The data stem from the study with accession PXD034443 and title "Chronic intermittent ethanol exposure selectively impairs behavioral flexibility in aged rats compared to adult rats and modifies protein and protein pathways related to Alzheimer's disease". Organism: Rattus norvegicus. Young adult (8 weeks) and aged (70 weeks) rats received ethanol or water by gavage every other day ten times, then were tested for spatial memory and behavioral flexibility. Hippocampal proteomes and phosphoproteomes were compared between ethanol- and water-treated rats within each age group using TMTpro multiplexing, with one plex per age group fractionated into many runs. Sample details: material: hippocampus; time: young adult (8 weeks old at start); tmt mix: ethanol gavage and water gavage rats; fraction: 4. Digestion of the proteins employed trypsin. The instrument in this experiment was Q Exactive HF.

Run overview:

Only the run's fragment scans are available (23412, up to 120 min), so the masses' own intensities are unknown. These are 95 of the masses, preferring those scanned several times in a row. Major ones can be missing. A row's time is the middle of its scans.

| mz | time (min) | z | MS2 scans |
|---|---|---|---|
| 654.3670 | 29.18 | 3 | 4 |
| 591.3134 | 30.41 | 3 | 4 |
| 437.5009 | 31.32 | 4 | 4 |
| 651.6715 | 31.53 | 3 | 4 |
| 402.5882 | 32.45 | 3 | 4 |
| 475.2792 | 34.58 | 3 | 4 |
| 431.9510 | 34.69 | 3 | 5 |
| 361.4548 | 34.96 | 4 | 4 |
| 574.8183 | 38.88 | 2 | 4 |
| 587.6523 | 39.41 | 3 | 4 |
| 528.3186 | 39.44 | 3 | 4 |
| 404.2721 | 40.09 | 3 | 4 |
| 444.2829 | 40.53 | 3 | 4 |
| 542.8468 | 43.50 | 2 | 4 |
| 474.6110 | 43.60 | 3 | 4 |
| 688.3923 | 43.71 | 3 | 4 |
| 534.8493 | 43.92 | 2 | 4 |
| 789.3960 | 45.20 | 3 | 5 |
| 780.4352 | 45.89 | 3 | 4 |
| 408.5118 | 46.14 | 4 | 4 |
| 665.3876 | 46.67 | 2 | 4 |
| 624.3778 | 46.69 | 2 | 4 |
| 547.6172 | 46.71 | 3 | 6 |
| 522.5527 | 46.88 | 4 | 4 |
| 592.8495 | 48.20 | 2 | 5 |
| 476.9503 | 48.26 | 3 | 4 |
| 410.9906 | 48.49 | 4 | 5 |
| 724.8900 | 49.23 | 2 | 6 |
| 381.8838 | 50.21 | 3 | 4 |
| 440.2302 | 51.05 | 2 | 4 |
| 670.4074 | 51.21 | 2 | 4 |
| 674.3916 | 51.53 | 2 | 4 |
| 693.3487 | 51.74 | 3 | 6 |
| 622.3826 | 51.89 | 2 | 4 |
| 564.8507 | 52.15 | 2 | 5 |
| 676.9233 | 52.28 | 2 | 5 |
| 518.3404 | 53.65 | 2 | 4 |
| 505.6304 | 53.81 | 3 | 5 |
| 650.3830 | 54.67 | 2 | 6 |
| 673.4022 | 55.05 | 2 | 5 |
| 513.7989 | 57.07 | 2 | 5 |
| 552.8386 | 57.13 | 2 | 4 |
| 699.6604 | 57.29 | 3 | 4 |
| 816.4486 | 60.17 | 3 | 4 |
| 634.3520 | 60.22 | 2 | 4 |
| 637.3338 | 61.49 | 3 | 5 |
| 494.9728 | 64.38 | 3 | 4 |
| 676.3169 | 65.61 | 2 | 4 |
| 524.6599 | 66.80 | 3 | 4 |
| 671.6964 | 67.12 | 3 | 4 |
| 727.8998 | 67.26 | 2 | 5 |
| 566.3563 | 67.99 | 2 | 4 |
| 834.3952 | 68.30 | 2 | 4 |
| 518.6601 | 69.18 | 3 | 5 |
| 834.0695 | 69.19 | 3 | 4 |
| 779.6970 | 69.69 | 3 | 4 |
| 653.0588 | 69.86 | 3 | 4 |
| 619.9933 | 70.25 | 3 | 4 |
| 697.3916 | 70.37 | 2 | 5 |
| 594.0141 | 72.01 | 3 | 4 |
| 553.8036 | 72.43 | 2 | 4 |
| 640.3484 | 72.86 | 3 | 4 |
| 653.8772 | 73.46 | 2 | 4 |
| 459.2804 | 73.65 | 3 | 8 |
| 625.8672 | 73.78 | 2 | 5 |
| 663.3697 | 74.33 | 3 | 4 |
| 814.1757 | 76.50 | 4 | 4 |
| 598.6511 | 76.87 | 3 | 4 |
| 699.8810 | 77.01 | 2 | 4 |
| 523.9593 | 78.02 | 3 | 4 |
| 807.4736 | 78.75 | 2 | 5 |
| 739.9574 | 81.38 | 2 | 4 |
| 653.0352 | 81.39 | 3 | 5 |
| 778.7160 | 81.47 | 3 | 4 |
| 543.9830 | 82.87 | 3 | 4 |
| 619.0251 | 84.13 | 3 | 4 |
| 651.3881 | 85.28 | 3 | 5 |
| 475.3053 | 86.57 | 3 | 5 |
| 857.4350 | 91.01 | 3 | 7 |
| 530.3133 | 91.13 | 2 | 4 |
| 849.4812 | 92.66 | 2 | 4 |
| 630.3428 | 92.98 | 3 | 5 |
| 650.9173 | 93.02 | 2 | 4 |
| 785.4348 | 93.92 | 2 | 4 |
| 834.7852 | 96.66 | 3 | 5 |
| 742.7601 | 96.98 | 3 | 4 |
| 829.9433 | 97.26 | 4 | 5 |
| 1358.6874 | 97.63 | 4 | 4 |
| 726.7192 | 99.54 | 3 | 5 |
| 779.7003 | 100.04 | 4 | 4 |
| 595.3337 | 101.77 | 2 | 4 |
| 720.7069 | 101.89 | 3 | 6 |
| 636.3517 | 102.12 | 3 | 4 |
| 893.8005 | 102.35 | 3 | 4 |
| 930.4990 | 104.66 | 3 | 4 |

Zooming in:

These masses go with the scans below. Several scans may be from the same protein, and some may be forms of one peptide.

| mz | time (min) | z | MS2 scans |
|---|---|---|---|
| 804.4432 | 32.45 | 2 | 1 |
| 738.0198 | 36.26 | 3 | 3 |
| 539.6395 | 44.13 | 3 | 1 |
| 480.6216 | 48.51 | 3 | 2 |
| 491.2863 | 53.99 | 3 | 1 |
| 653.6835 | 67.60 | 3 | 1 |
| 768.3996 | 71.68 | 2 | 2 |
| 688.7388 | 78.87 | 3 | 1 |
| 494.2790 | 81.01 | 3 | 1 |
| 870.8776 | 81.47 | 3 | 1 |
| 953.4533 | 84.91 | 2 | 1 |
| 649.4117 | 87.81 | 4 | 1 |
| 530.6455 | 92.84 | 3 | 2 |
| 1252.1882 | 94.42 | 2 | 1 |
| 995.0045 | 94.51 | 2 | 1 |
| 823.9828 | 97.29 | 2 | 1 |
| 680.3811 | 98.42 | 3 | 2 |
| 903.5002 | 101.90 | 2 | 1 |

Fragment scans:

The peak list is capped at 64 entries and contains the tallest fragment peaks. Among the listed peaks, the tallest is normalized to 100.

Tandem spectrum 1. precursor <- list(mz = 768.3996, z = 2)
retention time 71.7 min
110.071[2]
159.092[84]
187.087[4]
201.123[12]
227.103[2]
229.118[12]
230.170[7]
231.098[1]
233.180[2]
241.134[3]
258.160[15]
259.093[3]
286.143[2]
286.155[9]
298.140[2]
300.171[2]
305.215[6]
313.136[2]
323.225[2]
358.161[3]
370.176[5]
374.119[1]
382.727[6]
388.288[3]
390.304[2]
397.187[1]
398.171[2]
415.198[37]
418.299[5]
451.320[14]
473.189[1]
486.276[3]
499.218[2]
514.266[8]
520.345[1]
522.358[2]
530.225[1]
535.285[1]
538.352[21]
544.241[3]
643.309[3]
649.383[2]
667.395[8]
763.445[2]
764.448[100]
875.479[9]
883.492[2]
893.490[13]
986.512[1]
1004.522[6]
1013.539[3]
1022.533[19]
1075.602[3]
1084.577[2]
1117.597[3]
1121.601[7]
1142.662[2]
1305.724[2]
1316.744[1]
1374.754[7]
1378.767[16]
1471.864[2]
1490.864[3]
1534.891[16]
Plausible peptides:
  DIWVEEPESK(tmtpro), 99%
Explained peaks:
  451.320 y1+
  538.352 y2+
  667.395 y3+
  764.448 y4+
  893.490 y5+
  1022.533 y6+
  1121.601 y7+
  229.118 b2+
  415.198 b3+
  514.266 b4+
  643.309 b5+
  520.345 y2-H2O+
  649.383 y3-H2O+
  875.479 y5-H2O+
  1004.522 y6-H2O+
  397.187 b3-H2O+
  201.123 a2+
  227.103 EP internal
  231.098 EE-CO internal
  258.160 WV-CO internal
  259.093 EE internal
  286.155 WV internal
  300.171 IW internal
  358.161 VEE internal
  544.241 WVEE internal
  159.092 immonium W
  305.215 tag ion

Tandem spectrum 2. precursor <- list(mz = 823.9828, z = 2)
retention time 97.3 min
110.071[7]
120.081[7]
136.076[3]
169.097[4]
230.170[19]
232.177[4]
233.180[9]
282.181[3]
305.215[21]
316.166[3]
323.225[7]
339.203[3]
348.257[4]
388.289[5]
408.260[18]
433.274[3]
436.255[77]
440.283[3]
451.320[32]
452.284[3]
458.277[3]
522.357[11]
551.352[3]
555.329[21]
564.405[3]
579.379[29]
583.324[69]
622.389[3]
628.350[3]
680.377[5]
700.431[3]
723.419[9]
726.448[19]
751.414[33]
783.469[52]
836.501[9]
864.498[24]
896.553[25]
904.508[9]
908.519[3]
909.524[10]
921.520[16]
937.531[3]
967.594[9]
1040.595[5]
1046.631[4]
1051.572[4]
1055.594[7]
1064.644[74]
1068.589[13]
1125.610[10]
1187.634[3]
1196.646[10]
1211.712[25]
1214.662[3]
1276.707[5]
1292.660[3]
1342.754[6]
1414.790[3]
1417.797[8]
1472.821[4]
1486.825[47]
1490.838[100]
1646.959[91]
Plausible peptides:
  (tmtpro)-MFPALGFGAK(tmtpro), 99%
Explained peaks:
  451.320 y1+
  522.357 y2+
  579.379 y3+
  726.448 y4+
  783.469 y5+
  896.553 y6+
  967.594 y7+
  1064.644 y8+
  1211.712 y9+
  436.255 b1+
  583.324 b2+
  680.377 b3+
  751.414 b4+
  864.498 b5+
  921.520 b6+
  1068.589 b7+
  1125.610 b8+
  1196.646 b9+
  408.260 a1+
  555.329 a2+
  723.419 a4+
  836.501 a5+
  1040.595 a7+
  1646.959 p+
  169.097 PA internal
  282.181 PAL internal
  316.166 FPA internal
  339.203 PALG internal
  120.081 immonium F
  305.215 tag ion

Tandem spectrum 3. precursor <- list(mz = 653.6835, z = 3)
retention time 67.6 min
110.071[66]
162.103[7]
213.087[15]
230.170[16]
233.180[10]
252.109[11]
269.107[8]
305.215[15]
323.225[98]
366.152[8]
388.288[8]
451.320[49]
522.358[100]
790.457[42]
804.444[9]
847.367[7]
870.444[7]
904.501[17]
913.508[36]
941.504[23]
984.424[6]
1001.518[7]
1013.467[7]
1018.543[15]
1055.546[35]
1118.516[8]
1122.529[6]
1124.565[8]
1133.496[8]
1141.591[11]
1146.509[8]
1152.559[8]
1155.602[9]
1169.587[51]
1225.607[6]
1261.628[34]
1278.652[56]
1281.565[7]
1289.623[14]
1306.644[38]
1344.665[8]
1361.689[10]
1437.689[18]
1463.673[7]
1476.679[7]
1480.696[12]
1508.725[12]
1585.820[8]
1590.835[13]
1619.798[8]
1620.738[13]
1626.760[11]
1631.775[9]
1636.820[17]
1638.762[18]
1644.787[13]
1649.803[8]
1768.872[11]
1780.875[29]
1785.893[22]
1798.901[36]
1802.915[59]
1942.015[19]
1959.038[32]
Plausible peptides:
  (tmtpro)-PDLSSHNNHMAK(tmtpro), 99%
Explained peaks:
  451.320 y1+
  522.358 y2+
  790.457 y4+
  904.501 y5+
  1018.543 y6+
  1155.602 y7+
  804.444 b5+
  941.504 b6+
  1055.546 b7+
  1169.587 b8+
  1306.644 b9+
  1437.689 b10+
  1508.725 b11+
  1001.518 y6-NH3+
  1225.607 y8-NH3+
  1152.559 b8-NH3+
  1289.623 b9-NH3+
  913.508 a6+
  1141.591 a8+
  1278.652 a9+
  1959.038 p+
  252.109 HN internal
  269.107 HM internal
  366.152 HNN internal
  110.071 immonium H
  305.215 tag ion

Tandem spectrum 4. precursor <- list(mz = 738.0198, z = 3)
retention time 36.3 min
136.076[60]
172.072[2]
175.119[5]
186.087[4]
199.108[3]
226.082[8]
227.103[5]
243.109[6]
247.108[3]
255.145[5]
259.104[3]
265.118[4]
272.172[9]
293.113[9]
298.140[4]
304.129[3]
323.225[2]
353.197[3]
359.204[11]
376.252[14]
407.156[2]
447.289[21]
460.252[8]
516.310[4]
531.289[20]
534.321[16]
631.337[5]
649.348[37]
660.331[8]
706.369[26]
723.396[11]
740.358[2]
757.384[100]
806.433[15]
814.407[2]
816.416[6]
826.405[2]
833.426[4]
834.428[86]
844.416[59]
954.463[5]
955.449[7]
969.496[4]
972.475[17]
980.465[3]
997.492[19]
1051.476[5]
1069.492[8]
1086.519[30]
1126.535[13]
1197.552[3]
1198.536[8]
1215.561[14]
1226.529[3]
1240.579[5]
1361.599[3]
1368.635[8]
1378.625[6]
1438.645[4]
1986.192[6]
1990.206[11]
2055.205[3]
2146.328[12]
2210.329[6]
Plausible peptides:
  (tmtpro)-AASDGQYENQSPEATSPR, 99%
Explained peaks:
  175.119 y1+
  272.172 y2+
  359.204 y3+
  460.252 y4+
  531.289 y5+
  660.331 y6+
  757.384 y7+
  844.416 y8+
  972.475 y9+
  1086.519 y10+
  1215.561 y11+
  1378.625 y12+
  376.252 b1+
  447.289 b2+
  534.321 b3+
  649.348 b4+
  706.369 b5+
  834.428 b6+
  997.492 b7+
  1126.535 b8+
  1240.579 b9+
  1368.635 b10+
  255.145 y2-NH3+
  740.358 y7-NH3+
  826.405 y8-H2O+
  954.463 y9-H2O+
  955.449 y9-NH3+
  1069.492 y10-NH3+
  1197.552 y11-H2O+
  1198.536 y11-NH3+
  1361.599 y12-NH3+
  516.310 b3-H2O+
  631.337 b4-H2O+
  816.416 b6-H2O+
  980.465 b7-NH3+
  1438.645 b11-NH3+
  806.433 a6+
  969.496 a7+
  186.087 GQ internal
  199.108 PE-CO internal
  227.103 PE internal
  243.109 NQ internal
  265.118 YE-CO internal
  293.113 YE internal
  298.140 PEA internal
  407.156 YEN internal
  136.076 immonium Y

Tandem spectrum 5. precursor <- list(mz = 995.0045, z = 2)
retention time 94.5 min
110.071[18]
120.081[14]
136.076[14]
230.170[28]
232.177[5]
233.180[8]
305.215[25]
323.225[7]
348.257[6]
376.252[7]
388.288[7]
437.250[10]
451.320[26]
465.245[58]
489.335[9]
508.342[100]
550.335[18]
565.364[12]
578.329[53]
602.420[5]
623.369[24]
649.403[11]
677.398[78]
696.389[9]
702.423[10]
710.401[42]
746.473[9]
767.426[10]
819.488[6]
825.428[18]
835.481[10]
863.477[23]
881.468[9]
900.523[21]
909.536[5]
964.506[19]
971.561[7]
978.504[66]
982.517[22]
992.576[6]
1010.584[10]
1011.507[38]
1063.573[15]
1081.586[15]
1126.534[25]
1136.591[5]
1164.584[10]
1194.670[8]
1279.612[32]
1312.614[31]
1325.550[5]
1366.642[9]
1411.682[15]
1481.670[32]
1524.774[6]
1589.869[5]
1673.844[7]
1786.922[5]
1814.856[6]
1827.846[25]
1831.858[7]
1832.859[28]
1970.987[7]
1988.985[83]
Plausible peptides:
  (tmtpro)-C(cam)IVWDWDSN(deam)GK(tmtpro), 99%
Explained peaks:
  451.320 y1+
  508.342 y2+
  623.369 y3+
  710.401 y4+
  825.428 y5+
  1011.507 y6+
  1126.534 y7+
  1312.614 y8+
  1411.682 y9+
  1524.774 y10+
  465.245 b1+
  578.329 b2+
  677.398 b3+
  863.477 b4+
  978.504 b5+
  1164.584 b6+
  1279.612 b7+
  1366.642 b8+
  1481.670 b9+
  437.250 a1+
  550.335 a2+
  649.403 a3+
  835.481 a4+
  1136.591 a6+
  305.215 tag ion

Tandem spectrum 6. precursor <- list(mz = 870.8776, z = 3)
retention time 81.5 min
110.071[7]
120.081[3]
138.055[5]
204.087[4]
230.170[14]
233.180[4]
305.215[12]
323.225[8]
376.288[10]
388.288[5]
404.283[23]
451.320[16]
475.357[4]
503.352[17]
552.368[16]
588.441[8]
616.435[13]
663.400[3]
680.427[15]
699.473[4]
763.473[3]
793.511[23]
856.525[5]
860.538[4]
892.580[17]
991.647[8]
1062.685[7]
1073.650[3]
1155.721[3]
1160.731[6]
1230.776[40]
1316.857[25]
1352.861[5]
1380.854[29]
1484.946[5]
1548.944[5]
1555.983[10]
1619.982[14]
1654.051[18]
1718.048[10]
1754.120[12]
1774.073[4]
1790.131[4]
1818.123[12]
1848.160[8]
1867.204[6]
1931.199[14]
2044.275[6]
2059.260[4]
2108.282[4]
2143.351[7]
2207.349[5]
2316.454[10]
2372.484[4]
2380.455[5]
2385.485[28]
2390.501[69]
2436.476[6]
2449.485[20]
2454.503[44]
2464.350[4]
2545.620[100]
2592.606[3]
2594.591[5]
Plausible peptides:
  (tmtpro)-VVIM(ox)GAGK(tmtpro)PAAVVLQTK(tmtpro), 99%
Explained peaks:
  451.320 y1+
  552.368 y2+
  680.427 y3+
  793.511 y4+
  892.580 y5+
  991.647 y6+
  1062.685 y7+
  1230.776 y9+
  1848.160 y13+
  2108.282 y15+
  2207.349 y16+
  404.283 b1+
  503.352 b2+
  616.435 b3+
  763.473 b4+
  1380.854 b8+
  1548.944 b10+
  1619.982 b11+
  1818.123 b13+
  1931.199 b14+
  2059.260 b15+
  663.400 y3-NH3+
  2044.275 y15-CH4SO+
  2143.351 y16-CH4SO+
  699.473 b4-CH4SO+
  1316.857 b8-CH4SO+
  1484.946 b10-CH4SO+
  1555.983 b11-CH4SO+
  1754.120 b13-CH4SO+
  1867.204 b14-CH4SO+
  376.288 a1+
  475.357 a2+
  588.441 a3+
  1352.861 a8+
  1790.131 a13+
  305.215 tag ion

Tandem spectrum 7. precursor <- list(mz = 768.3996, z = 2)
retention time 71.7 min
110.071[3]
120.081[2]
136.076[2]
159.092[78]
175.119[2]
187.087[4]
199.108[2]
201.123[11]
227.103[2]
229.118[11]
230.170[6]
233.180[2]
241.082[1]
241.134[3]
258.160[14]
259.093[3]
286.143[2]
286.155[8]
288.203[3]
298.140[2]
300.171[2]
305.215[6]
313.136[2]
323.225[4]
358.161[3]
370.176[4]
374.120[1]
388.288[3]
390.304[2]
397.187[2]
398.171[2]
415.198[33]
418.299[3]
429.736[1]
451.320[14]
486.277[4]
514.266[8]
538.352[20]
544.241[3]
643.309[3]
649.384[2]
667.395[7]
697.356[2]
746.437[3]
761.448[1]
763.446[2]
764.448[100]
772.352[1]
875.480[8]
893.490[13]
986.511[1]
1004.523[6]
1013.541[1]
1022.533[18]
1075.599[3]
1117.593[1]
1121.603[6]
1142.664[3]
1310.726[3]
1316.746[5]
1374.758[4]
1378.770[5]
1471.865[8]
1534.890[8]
The same precursor as scan 1 and at about the same time. Recurring here: scan 1's b5+, y1+, y2+, y3+, y4+, y5+, y6+ and y7+.
Plausible peptides:
  DIWVEEPESK(tmtpro), 99%
Explained peaks:
  451.320 y1+
  538.352 y2+
  667.395 y3+
  764.448 y4+
  893.490 y5+
  1022.533 y6+
  1121.603 y7+
  229.118 b2+
  415.198 b3+
  514.266 b4+
  643.309 b5+
  772.352 b6+
  649.384 y3-H2O+
  746.437 y4-H2O+
  875.480 y5-H2O+
  1004.523 y6-H2O+
  397.187 b3-H2O+
  201.123 a2+
  199.108 EP-CO internal
  227.103 EP internal
  241.082 EE-H2O internal
  258.160 WV-CO internal
  259.093 EE internal
  286.155 WV internal
  300.171 IW internal
  358.161 VEE internal
  544.241 WVEE internal
  159.092 immonium W
  305.215 tag ion

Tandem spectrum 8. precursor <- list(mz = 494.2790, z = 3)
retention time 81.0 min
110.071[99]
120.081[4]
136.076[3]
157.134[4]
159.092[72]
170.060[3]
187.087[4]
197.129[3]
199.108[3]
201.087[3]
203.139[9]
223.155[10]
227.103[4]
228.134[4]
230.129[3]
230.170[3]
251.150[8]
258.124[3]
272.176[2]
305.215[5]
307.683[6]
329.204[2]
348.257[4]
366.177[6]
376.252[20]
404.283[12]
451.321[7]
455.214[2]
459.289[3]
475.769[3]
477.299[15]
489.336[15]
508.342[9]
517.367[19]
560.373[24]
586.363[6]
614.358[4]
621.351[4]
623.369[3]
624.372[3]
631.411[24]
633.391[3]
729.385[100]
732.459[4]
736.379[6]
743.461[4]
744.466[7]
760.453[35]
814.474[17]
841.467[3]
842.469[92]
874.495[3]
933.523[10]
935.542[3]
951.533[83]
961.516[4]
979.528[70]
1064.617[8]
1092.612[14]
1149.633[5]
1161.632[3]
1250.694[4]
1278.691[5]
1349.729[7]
Plausible peptides:
  (tmtpro)-ATHDLHLWAL, 99%
Explained peaks:
  203.139 y2+
  376.252 b1+
  477.299 b2+
  614.358 b3+
  307.683 b3++
  729.385 b4+
  842.469 b5+
  979.528 b6+
  1092.612 b7+
  1278.691 b8+
  1349.729 b9+
  459.289 b2-H2O+
  961.516 b6-H2O+
  348.257 a1+
  586.363 a3+
  814.474 a5+
  951.533 a6+
  1064.617 a7+
  1250.694 a8+
  223.155 LH-CO internal
  230.129 WA-CO internal
  251.150 LH internal
  258.124 WA internal
  366.177 HDL internal
  110.071 immonium H
  159.092 immonium W
  305.215 tag ion

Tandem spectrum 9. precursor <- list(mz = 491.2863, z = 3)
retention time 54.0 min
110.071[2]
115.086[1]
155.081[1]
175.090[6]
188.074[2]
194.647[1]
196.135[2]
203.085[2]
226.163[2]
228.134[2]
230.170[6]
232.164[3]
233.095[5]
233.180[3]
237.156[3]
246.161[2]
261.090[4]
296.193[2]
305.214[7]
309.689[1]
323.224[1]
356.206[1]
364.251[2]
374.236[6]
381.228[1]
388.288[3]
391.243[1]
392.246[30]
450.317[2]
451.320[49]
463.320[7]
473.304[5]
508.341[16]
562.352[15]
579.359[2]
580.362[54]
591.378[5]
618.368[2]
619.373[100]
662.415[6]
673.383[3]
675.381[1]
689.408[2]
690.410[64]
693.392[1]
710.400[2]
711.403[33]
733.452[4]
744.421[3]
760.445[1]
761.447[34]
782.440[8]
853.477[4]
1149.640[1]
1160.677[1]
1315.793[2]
Plausible peptides:
  (tmtpro)-SVQAAMEK(tmtpro), 99%
Explained peaks:
  451.320 y1+
  226.163 y1++
  580.362 y2+
  711.403 y3+
  356.206 y3++
  782.440 y4+
  853.477 y5+
  392.246 b1+
  619.373 b3+
  690.410 b4+
  761.447 b5+
  562.352 y2-H2O+
  693.392 y3-H2O+
  473.304 b2-H2O+
  673.383 b4-NH3+
  744.421 b5-NH3+
  364.251 a1+
  463.320 a2+
  591.378 a3+
  662.415 a4+
  733.452 a5+
  175.090 AM-CO internal
  203.085 AM internal
  228.134 VQ internal
  233.095 ME-CO internal
  261.090 ME internal
  305.214 tag ion

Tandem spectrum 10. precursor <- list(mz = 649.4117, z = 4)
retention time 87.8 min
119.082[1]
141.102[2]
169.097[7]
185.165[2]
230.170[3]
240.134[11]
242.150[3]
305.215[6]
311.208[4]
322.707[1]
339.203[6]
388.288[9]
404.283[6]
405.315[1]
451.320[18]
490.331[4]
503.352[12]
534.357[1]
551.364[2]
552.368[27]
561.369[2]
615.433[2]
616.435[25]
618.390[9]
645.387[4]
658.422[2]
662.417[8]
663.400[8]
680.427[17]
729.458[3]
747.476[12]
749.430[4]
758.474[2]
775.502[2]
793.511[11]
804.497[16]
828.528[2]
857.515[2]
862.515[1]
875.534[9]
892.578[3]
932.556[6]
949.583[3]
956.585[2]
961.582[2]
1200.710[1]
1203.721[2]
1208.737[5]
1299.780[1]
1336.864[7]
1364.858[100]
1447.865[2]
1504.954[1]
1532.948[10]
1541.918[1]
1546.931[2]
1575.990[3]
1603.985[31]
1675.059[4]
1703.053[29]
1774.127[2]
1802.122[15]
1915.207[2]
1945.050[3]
Relative to scan 6, this peptide measures about 15.99 Da lighter. The peaks in common include scan 6's b1+, b2+, b3+, y1+, y2+, y3+, y4+ and y5+. Shifted by that mass: that scan's b4+ to 747.476, b8+ to 1364.858, b10+ to 1532.948, b11+ to 1603.985, b13+ to 1802.122.
Plausible peptides:
  (tmtpro)-VVIMGAGK(tmtpro)PAAVVLQTK(tmtpro), 99%
Explained peaks:
  451.320 y1+
  552.368 y2+
  680.427 y3+
  793.511 y4+
  892.578 y5+
  404.283 b1+
  503.352 b2+
  616.435 b3+
  747.476 b4+
  804.497 b5+
  875.534 b6+
  932.556 b7+
  1364.858 b8+
  1532.948 b10+
  1603.985 b11+
  1703.053 b12+
  1802.122 b13+
  1915.207 b14+
  534.357 y2-H2O+
  662.417 y3-H2O+
  663.400 y3-NH3+
  775.502 y4-H2O+
  729.458 b4-H2O+
  1336.864 a8+
  1504.954 a10+
  1575.990 a11+
  1675.059 a12+
  1774.127 a13+
  141.102 PA-CO internal
  169.097 PA internal
  240.134 PAA internal
  242.150 LQ internal
  339.203 PAAV internal
  490.331 GK(tmtpro) internal
  561.369 AGK(tmtpro) internal
  618.390 GAGK(tmtpro) internal
  658.422 AGK(tmtpro)P internal
  305.215 tag ion

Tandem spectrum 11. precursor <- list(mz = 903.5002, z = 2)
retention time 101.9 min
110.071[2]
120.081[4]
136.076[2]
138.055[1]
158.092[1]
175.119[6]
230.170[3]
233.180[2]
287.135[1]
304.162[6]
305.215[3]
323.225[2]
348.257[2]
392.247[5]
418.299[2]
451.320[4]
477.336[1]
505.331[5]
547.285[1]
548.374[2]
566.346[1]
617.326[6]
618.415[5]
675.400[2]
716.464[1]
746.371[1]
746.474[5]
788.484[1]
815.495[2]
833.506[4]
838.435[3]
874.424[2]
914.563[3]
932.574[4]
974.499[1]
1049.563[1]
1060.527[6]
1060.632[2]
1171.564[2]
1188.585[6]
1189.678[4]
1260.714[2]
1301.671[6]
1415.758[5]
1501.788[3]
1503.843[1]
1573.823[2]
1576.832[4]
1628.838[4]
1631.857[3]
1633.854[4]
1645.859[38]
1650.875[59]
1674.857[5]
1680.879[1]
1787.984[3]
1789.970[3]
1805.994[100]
Plausible peptides:
  (tmtpro)-SLLQSVQEALEER, 99%
Explained peaks:
  175.119 y1+
  304.162 y2+
  617.326 y5+
  746.371 y6+
  874.424 y7+
  1060.527 y9+
  1188.585 y10+
  1301.671 y11+
  392.247 b1+
  505.331 b2+
  618.415 b3+
  746.474 b4+
  833.506 b5+
  932.574 b6+
  1060.632 b7+
  1189.678 b8+
  1260.714 b9+
  158.092 y1-NH3+
  287.135 y2-NH3+
  1171.564 y10-NH3+
  815.495 b5-H2O+
  914.563 b6-H2O+
  477.336 a2+
  1805.994 p+
  305.215 tag ion

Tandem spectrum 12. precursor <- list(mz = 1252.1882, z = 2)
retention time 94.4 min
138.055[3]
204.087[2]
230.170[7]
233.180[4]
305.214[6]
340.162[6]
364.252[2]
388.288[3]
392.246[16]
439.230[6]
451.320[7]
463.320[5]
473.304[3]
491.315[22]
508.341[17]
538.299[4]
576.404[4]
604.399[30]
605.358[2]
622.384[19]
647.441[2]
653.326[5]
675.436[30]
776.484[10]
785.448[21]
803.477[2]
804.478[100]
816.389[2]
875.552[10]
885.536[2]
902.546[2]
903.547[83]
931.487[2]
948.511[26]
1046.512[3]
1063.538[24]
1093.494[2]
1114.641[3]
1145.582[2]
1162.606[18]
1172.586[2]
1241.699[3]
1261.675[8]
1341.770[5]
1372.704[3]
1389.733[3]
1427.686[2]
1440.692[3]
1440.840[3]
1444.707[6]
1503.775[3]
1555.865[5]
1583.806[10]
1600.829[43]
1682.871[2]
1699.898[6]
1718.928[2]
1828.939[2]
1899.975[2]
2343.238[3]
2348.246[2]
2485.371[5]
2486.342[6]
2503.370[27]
Plausible peptides:
  (tmtpro)-SVLAEVPNQVVDYYNGK(tmtpro), 99%
Explained peaks:
  451.320 y1+
  508.341 y2+
  622.384 y3+
  785.448 y4+
  948.511 y5+
  1063.538 y6+
  1162.606 y7+
  1261.675 y8+
  1389.733 y9+
  1503.775 y10+
  1600.829 y11+
  1699.898 y12+
  1828.939 y13+
  1899.975 y14+
  392.246 b1+
  491.315 b2+
  604.399 b3+
  675.436 b4+
  804.478 b5+
  903.547 b6+
  1114.641 b8+
  1341.770 b10+
  1440.840 b11+
  1555.865 b12+
  1718.928 b13+
  605.358 y3-NH3+
  931.487 y5-NH3+
  1046.512 y6-NH3+
  1145.582 y7-NH3+
  1372.704 y9-NH3+
  1583.806 y11-NH3+
  1682.871 y12-NH3+
  473.304 b2-H2O+
  885.536 b6-H2O+
  364.252 a1+
  463.320 a2+
  576.404 a3+
  647.441 a4+
  776.484 a5+
  875.552 a6+
  2503.370 p+
  340.162 PNQ internal
  439.230 VPNQ internal
  538.299 PNQVV internal
  653.326 PNQVVD internal
  305.214 tag ion

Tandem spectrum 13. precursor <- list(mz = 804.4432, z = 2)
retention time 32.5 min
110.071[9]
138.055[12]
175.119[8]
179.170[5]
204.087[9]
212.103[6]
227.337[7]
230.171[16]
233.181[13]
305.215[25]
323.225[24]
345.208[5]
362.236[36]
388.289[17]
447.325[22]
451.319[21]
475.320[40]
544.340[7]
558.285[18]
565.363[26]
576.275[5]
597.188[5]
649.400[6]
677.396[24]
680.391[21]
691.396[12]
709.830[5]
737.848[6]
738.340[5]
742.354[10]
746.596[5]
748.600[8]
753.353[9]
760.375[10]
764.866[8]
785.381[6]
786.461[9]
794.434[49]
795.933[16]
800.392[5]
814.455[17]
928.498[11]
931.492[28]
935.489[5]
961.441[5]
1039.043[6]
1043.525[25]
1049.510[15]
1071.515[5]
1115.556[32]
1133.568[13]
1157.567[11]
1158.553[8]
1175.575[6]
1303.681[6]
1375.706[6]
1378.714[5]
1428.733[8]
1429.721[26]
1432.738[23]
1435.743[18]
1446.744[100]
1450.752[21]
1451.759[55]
Plausible peptides:
  (tmtpro)-GIW(ox)HNDNK(tmtpro), 90%
Explained peaks:
  451.319 y1+
  565.363 y2+
  680.391 y3+
  794.434 y4+
  931.492 y5+
  1133.568 y6+
  362.236 b1+
  475.320 b2+
  677.396 b3+
  814.455 b4+
  928.498 b5+
  1043.525 b6+
  1157.567 b7+
  1115.556 y6-H2O+
  558.285 y6-H2O++
  447.325 a2+
  649.400 a3+
  786.461 a4+
  795.933 p-NH3++
  110.071 immonium H
  305.215 tag ion

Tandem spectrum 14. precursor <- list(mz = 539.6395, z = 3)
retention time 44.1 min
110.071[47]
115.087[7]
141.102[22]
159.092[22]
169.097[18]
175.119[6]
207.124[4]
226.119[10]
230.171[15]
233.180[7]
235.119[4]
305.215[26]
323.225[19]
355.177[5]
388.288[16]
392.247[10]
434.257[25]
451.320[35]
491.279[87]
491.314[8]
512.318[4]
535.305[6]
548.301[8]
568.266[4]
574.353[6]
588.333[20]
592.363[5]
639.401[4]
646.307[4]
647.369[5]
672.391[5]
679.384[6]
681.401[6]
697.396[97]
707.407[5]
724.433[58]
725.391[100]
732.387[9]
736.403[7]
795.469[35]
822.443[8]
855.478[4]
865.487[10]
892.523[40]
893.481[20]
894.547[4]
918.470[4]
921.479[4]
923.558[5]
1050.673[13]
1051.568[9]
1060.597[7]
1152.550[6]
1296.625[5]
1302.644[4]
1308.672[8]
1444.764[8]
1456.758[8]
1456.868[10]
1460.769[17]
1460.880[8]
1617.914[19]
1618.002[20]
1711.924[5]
Plausible peptides:
  (tmtpro)-EGPHPAWSK(tmtpro), 99%
Explained peaks:
  451.320 y1+
  724.433 y3+
  795.469 y4+
  892.523 y5+
  434.257 b1+
  491.279 b2+
  588.333 b3+
  725.391 b4+
  822.443 b5+
  893.481 b6+
  707.407 y3-NH3+
  697.396 a4+
  865.487 a6+
  141.102 PA-CO internal
  169.097 PA internal
  207.124 PH-CO internal
  235.119 PH internal
  355.177 PAW internal
  110.071 immonium H
  159.092 immonium W
  305.215 tag ion

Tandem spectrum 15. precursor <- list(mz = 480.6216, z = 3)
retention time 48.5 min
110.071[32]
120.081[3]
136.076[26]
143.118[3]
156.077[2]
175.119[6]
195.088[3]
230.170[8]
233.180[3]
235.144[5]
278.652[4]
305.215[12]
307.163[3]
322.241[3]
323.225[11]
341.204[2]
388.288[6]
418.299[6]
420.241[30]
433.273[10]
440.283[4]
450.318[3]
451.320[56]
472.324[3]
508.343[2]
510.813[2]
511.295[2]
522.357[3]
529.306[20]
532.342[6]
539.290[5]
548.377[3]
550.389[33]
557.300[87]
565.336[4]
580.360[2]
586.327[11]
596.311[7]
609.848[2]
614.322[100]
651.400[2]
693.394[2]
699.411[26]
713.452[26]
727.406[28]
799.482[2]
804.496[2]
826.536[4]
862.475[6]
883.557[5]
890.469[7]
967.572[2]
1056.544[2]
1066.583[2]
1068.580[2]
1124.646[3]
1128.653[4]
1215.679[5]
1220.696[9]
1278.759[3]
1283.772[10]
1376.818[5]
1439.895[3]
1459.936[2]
Plausible peptides:
  (tmtpro)-N(deam)HGLYVK(tmtpro), 99%
Explained peaks:
  451.320 y1+
  550.389 y2+
  713.452 y3+
  826.536 y4+
  883.557 y5+
  510.813 y6++
  420.241 b1+
  557.300 b2+
  614.322 b3+
  727.406 b4+
  890.469 b5+
  539.290 b2-H2O+
  596.311 b3-H2O+
  529.306 a2+
  586.327 a3+
  699.411 a4+
  862.475 a5+
  195.088 HG internal
  110.071 immonium H
  136.076 immonium Y
  305.215 tag ion

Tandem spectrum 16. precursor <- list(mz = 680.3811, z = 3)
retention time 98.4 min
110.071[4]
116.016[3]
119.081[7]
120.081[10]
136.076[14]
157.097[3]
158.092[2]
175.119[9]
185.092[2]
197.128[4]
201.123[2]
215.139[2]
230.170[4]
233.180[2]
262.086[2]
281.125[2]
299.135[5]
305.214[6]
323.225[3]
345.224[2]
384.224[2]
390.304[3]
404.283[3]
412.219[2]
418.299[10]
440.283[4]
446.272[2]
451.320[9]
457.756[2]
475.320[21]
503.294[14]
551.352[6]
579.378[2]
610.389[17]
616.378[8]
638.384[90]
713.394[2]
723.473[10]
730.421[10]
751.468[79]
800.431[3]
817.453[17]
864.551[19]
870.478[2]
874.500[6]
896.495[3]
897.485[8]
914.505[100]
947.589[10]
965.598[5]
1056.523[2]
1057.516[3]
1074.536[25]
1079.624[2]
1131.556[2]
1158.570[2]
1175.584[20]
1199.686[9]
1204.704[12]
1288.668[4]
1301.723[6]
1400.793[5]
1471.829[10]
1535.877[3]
Plausible peptides:
  (tmtpro)-LGYILTC(cam)PSNLGTGLR, 99%
Explained peaks:
  175.119 y1+
  345.224 y3+
  446.272 y4+
  503.294 y5+
  616.378 y6+
  730.421 y7+
  817.453 y8+
  914.505 y9+
  457.756 y9++
  1074.536 y10+
  1175.584 y11+
  1288.668 y12+
  418.299 b1+
  475.320 b2+
  638.384 b3+
  751.468 b4+
  864.551 b5+
  965.598 b6+
  158.092 y1-NH3+
  713.394 y7-NH3+
  800.431 y8-NH3+
  896.495 y9-H2O+
  897.485 y9-NH3+
  1056.523 y10-H2O+
  1057.516 y10-NH3+
  947.589 b6-H2O+
  390.304 a1+
  610.389 a3+
  723.473 a4+
  157.097 PS-CO internal
  185.092 PS internal
  197.128 LT-H2O internal
  215.139 LT internal
  262.086 TC(cam) internal
  281.125 PSN-H2O internal
  299.135 PSN internal
  412.219 PSNL internal
  136.076 immonium Y
  305.214 tag ion

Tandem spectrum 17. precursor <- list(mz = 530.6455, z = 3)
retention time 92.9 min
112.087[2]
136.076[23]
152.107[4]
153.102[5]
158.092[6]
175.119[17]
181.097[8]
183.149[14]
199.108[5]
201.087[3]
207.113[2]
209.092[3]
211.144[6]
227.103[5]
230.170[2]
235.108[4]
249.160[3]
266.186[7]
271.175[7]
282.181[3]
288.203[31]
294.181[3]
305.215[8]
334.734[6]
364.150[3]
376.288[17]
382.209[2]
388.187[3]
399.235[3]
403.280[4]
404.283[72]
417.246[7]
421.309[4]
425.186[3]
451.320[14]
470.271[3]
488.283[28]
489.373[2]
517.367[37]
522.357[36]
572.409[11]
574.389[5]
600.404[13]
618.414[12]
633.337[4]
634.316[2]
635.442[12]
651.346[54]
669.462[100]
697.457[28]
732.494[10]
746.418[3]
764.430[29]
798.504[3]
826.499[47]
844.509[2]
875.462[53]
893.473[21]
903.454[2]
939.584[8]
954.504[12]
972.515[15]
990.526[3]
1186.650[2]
Plausible peptides:
  (tmtpro)-VLTPE(-h2o)LYAELR, 50%
  (tmtpro)-VLT(-h2o)PELYAELR, 15%
Explained peaks, assuming the first:
  175.119 y1+
  288.203 y2+
  417.246 y3+
  488.283 y4+
  651.346 y5+
  764.430 y6+
  875.462 y7+
  972.515 y8+
  1186.650 y10+
  404.283 b1+
  517.367 b2+
  618.414 b3+
  826.499 b5+
  939.584 b6+
  158.092 y1-NH3+
  271.175 y2-NH3+
  399.235 y3-H2O+
  470.271 y4-H2O+
  633.337 y5-H2O+
  634.316 y5-NH3+
  746.418 y6-H2O+
  954.504 y8-H2O+
  600.404 b3-H2O+
  697.457 b4-H2O+
  376.288 a1+
  489.373 a2+
  798.504 a5+
  181.097 PE(-h2o)-CO internal
  199.108 TP internal
  201.087 AE internal
  207.113 YA-CO internal
  209.092 PE(-h2o) internal
  235.108 YA internal
  364.150 YAE internal
  388.187 E(-h2o)LY internal
  112.087 immonium R-NH3
  136.076 immonium Y
  305.215 tag ion

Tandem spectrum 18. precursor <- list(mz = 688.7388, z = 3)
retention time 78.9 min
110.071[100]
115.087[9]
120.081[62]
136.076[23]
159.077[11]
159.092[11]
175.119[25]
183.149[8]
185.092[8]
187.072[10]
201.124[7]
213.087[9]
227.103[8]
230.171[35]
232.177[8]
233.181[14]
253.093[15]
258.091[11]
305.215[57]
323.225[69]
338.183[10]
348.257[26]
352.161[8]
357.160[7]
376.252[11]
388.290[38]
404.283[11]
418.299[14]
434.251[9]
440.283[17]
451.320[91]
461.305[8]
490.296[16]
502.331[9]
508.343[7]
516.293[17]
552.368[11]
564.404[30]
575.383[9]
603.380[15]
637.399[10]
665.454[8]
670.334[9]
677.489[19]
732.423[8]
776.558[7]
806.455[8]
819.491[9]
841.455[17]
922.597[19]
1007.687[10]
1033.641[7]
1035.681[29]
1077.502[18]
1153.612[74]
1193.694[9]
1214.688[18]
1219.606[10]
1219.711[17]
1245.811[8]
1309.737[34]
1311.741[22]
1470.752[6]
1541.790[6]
Plausible peptides:
  DALSK(tmtpro)PDPC(cam)VILK(tmtpro), 99%
Explained peaks:
  451.320 y1+
  564.404 y2+
  677.489 y3+
  776.558 y4+
  1033.641 y6+
  187.072 b2+
  819.491 b5+
  516.293 b7++
  159.077 a2+
  305.215 tag ion

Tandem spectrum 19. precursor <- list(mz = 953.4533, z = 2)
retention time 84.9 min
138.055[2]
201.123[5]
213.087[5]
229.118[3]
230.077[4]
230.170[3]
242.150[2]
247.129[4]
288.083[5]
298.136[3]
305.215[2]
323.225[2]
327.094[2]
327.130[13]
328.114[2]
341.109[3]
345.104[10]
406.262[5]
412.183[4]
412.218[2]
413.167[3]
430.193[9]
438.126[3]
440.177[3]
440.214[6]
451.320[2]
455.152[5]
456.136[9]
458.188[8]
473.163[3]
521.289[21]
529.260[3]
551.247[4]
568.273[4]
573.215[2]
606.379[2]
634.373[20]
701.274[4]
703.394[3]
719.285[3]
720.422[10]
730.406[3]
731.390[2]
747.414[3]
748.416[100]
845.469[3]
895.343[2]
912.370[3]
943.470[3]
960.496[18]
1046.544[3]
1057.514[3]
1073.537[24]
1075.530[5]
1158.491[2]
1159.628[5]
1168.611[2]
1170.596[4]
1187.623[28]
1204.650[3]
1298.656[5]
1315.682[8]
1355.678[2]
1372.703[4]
Plausible peptides:
  (tmtpro)-TDLNPDNLQGGDDLD, 99%
Explained peaks:
  247.129 y2+
  719.285 y7+
  1158.491 y11+
  406.262 b1+
  521.289 b2+
  634.373 b3+
  748.416 b4+
  845.469 b5+
  960.496 b6+
  1187.623 b8+
  1315.682 b9+
  1372.703 b10+
  229.118 y2-H2O+
  573.215 y6-H2O+
  701.274 y7-H2O+
  730.406 b4-H2O+
  731.390 b4-NH3+
  943.470 b6-NH3+
  1057.514 b7-NH3+
  1170.596 b8-NH3+
  1298.656 b9-NH3+
  1355.678 b10-NH3+
  606.379 a3+
  720.422 a4+
  1159.628 a8+
  213.087 PD internal
  230.077 DN internal
  242.150 LQ internal
  288.083 GDD internal
  327.130 NPD internal
  345.104 GGDD internal
  440.214 DLNP internal
  568.273 PDNLQ internal
  305.215 tag ion

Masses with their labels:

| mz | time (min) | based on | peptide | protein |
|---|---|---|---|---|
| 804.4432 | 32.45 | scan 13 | (tmtpro)-GIW(ox)HNDNK(tmtpro) | Ckb (or a close relative) |
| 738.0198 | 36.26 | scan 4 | (tmtpro)-AASDGQYENQSPEATSPR | Tns1 |
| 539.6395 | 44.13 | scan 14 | (tmtpro)-EGPHPAWSK(tmtpro) | Tns1 |
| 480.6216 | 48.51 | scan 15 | (tmtpro)-N(deam)HGLYVK(tmtpro) | Ganab |
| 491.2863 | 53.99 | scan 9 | (tmtpro)-SVQAAMEK(tmtpro) | Ech1 |
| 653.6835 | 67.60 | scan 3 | (tmtpro)-PDLSSHNNHMAK(tmtpro) | Ckb |
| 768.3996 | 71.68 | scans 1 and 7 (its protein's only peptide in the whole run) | DIWVEEPESK(tmtpro) | Maoa (rests on one peptide) |
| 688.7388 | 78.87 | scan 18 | DALSK(tmtpro)PDPC(cam)VILK(tmtpro) | Cpne4 |
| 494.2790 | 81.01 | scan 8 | (tmtpro)-ATHDLHLWAL | Slc30a3 |
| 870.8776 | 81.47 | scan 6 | (tmtpro)-VVIM(ox)GAGK(tmtpro)PAAVVLQTK(tmtpro) | Ganab |
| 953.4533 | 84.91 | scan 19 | (tmtpro)-TDLNPDNLQGGDDLD | Ckb |
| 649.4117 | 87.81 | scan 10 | (tmtpro)-VVIMGAGK(tmtpro)PAAVVLQTK(tmtpro) | Ganab |
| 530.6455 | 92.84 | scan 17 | (tmtpro)-VLTPE(-h2o)LYAELR (uncertain) | Ckb, if the peptide is right |
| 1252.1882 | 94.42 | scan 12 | (tmtpro)-SVLAEVPNQVVDYYNGK(tmtpro) | Cpne4 |
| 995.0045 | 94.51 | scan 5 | (tmtpro)-C(cam)IVWDWDSN(deam)GK(tmtpro) | Cpne4 |
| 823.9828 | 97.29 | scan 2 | (tmtpro)-MFPALGFGAK(tmtpro) | Cpne5 |
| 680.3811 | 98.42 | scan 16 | (tmtpro)-LGYILTC(cam)PSNLGTGLR | Ckb (or a close relative) |
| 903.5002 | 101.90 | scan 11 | (tmtpro)-SLLQSVQEALEER | a variant or close relative of Map4k3 |

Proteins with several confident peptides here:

- Scans 3, 13, 16 and 19: 4 peptides of Creatine kinase B-type (Ckb, P07335). These scans cover residues 21-32, 108-122, 216-223 and 277-292 of its 381 residues. 2 of the peptides could also come from a close relative. Scan 17 may belong here too.
- Scans 4 and 14: 2 peptides of Tensin 1 (Tns1, A0A8I6A656). These scans cover residues 767-775 and 1099-1116 of its 1916 residues.
- Scans 5, 12 and 18: 3 peptides of Copine 4 (Cpne4, A0ABK0LVU1). These scans cover residues 57-69, 246-256 and 540-556 of its 575 residues.
- Scans 6, 10 and 15: 2 peptides of Glucosidase II alpha subunit (Ganab, D3ZAN3). These scans cover residues 507-513 and 914-930 of its 966 residues.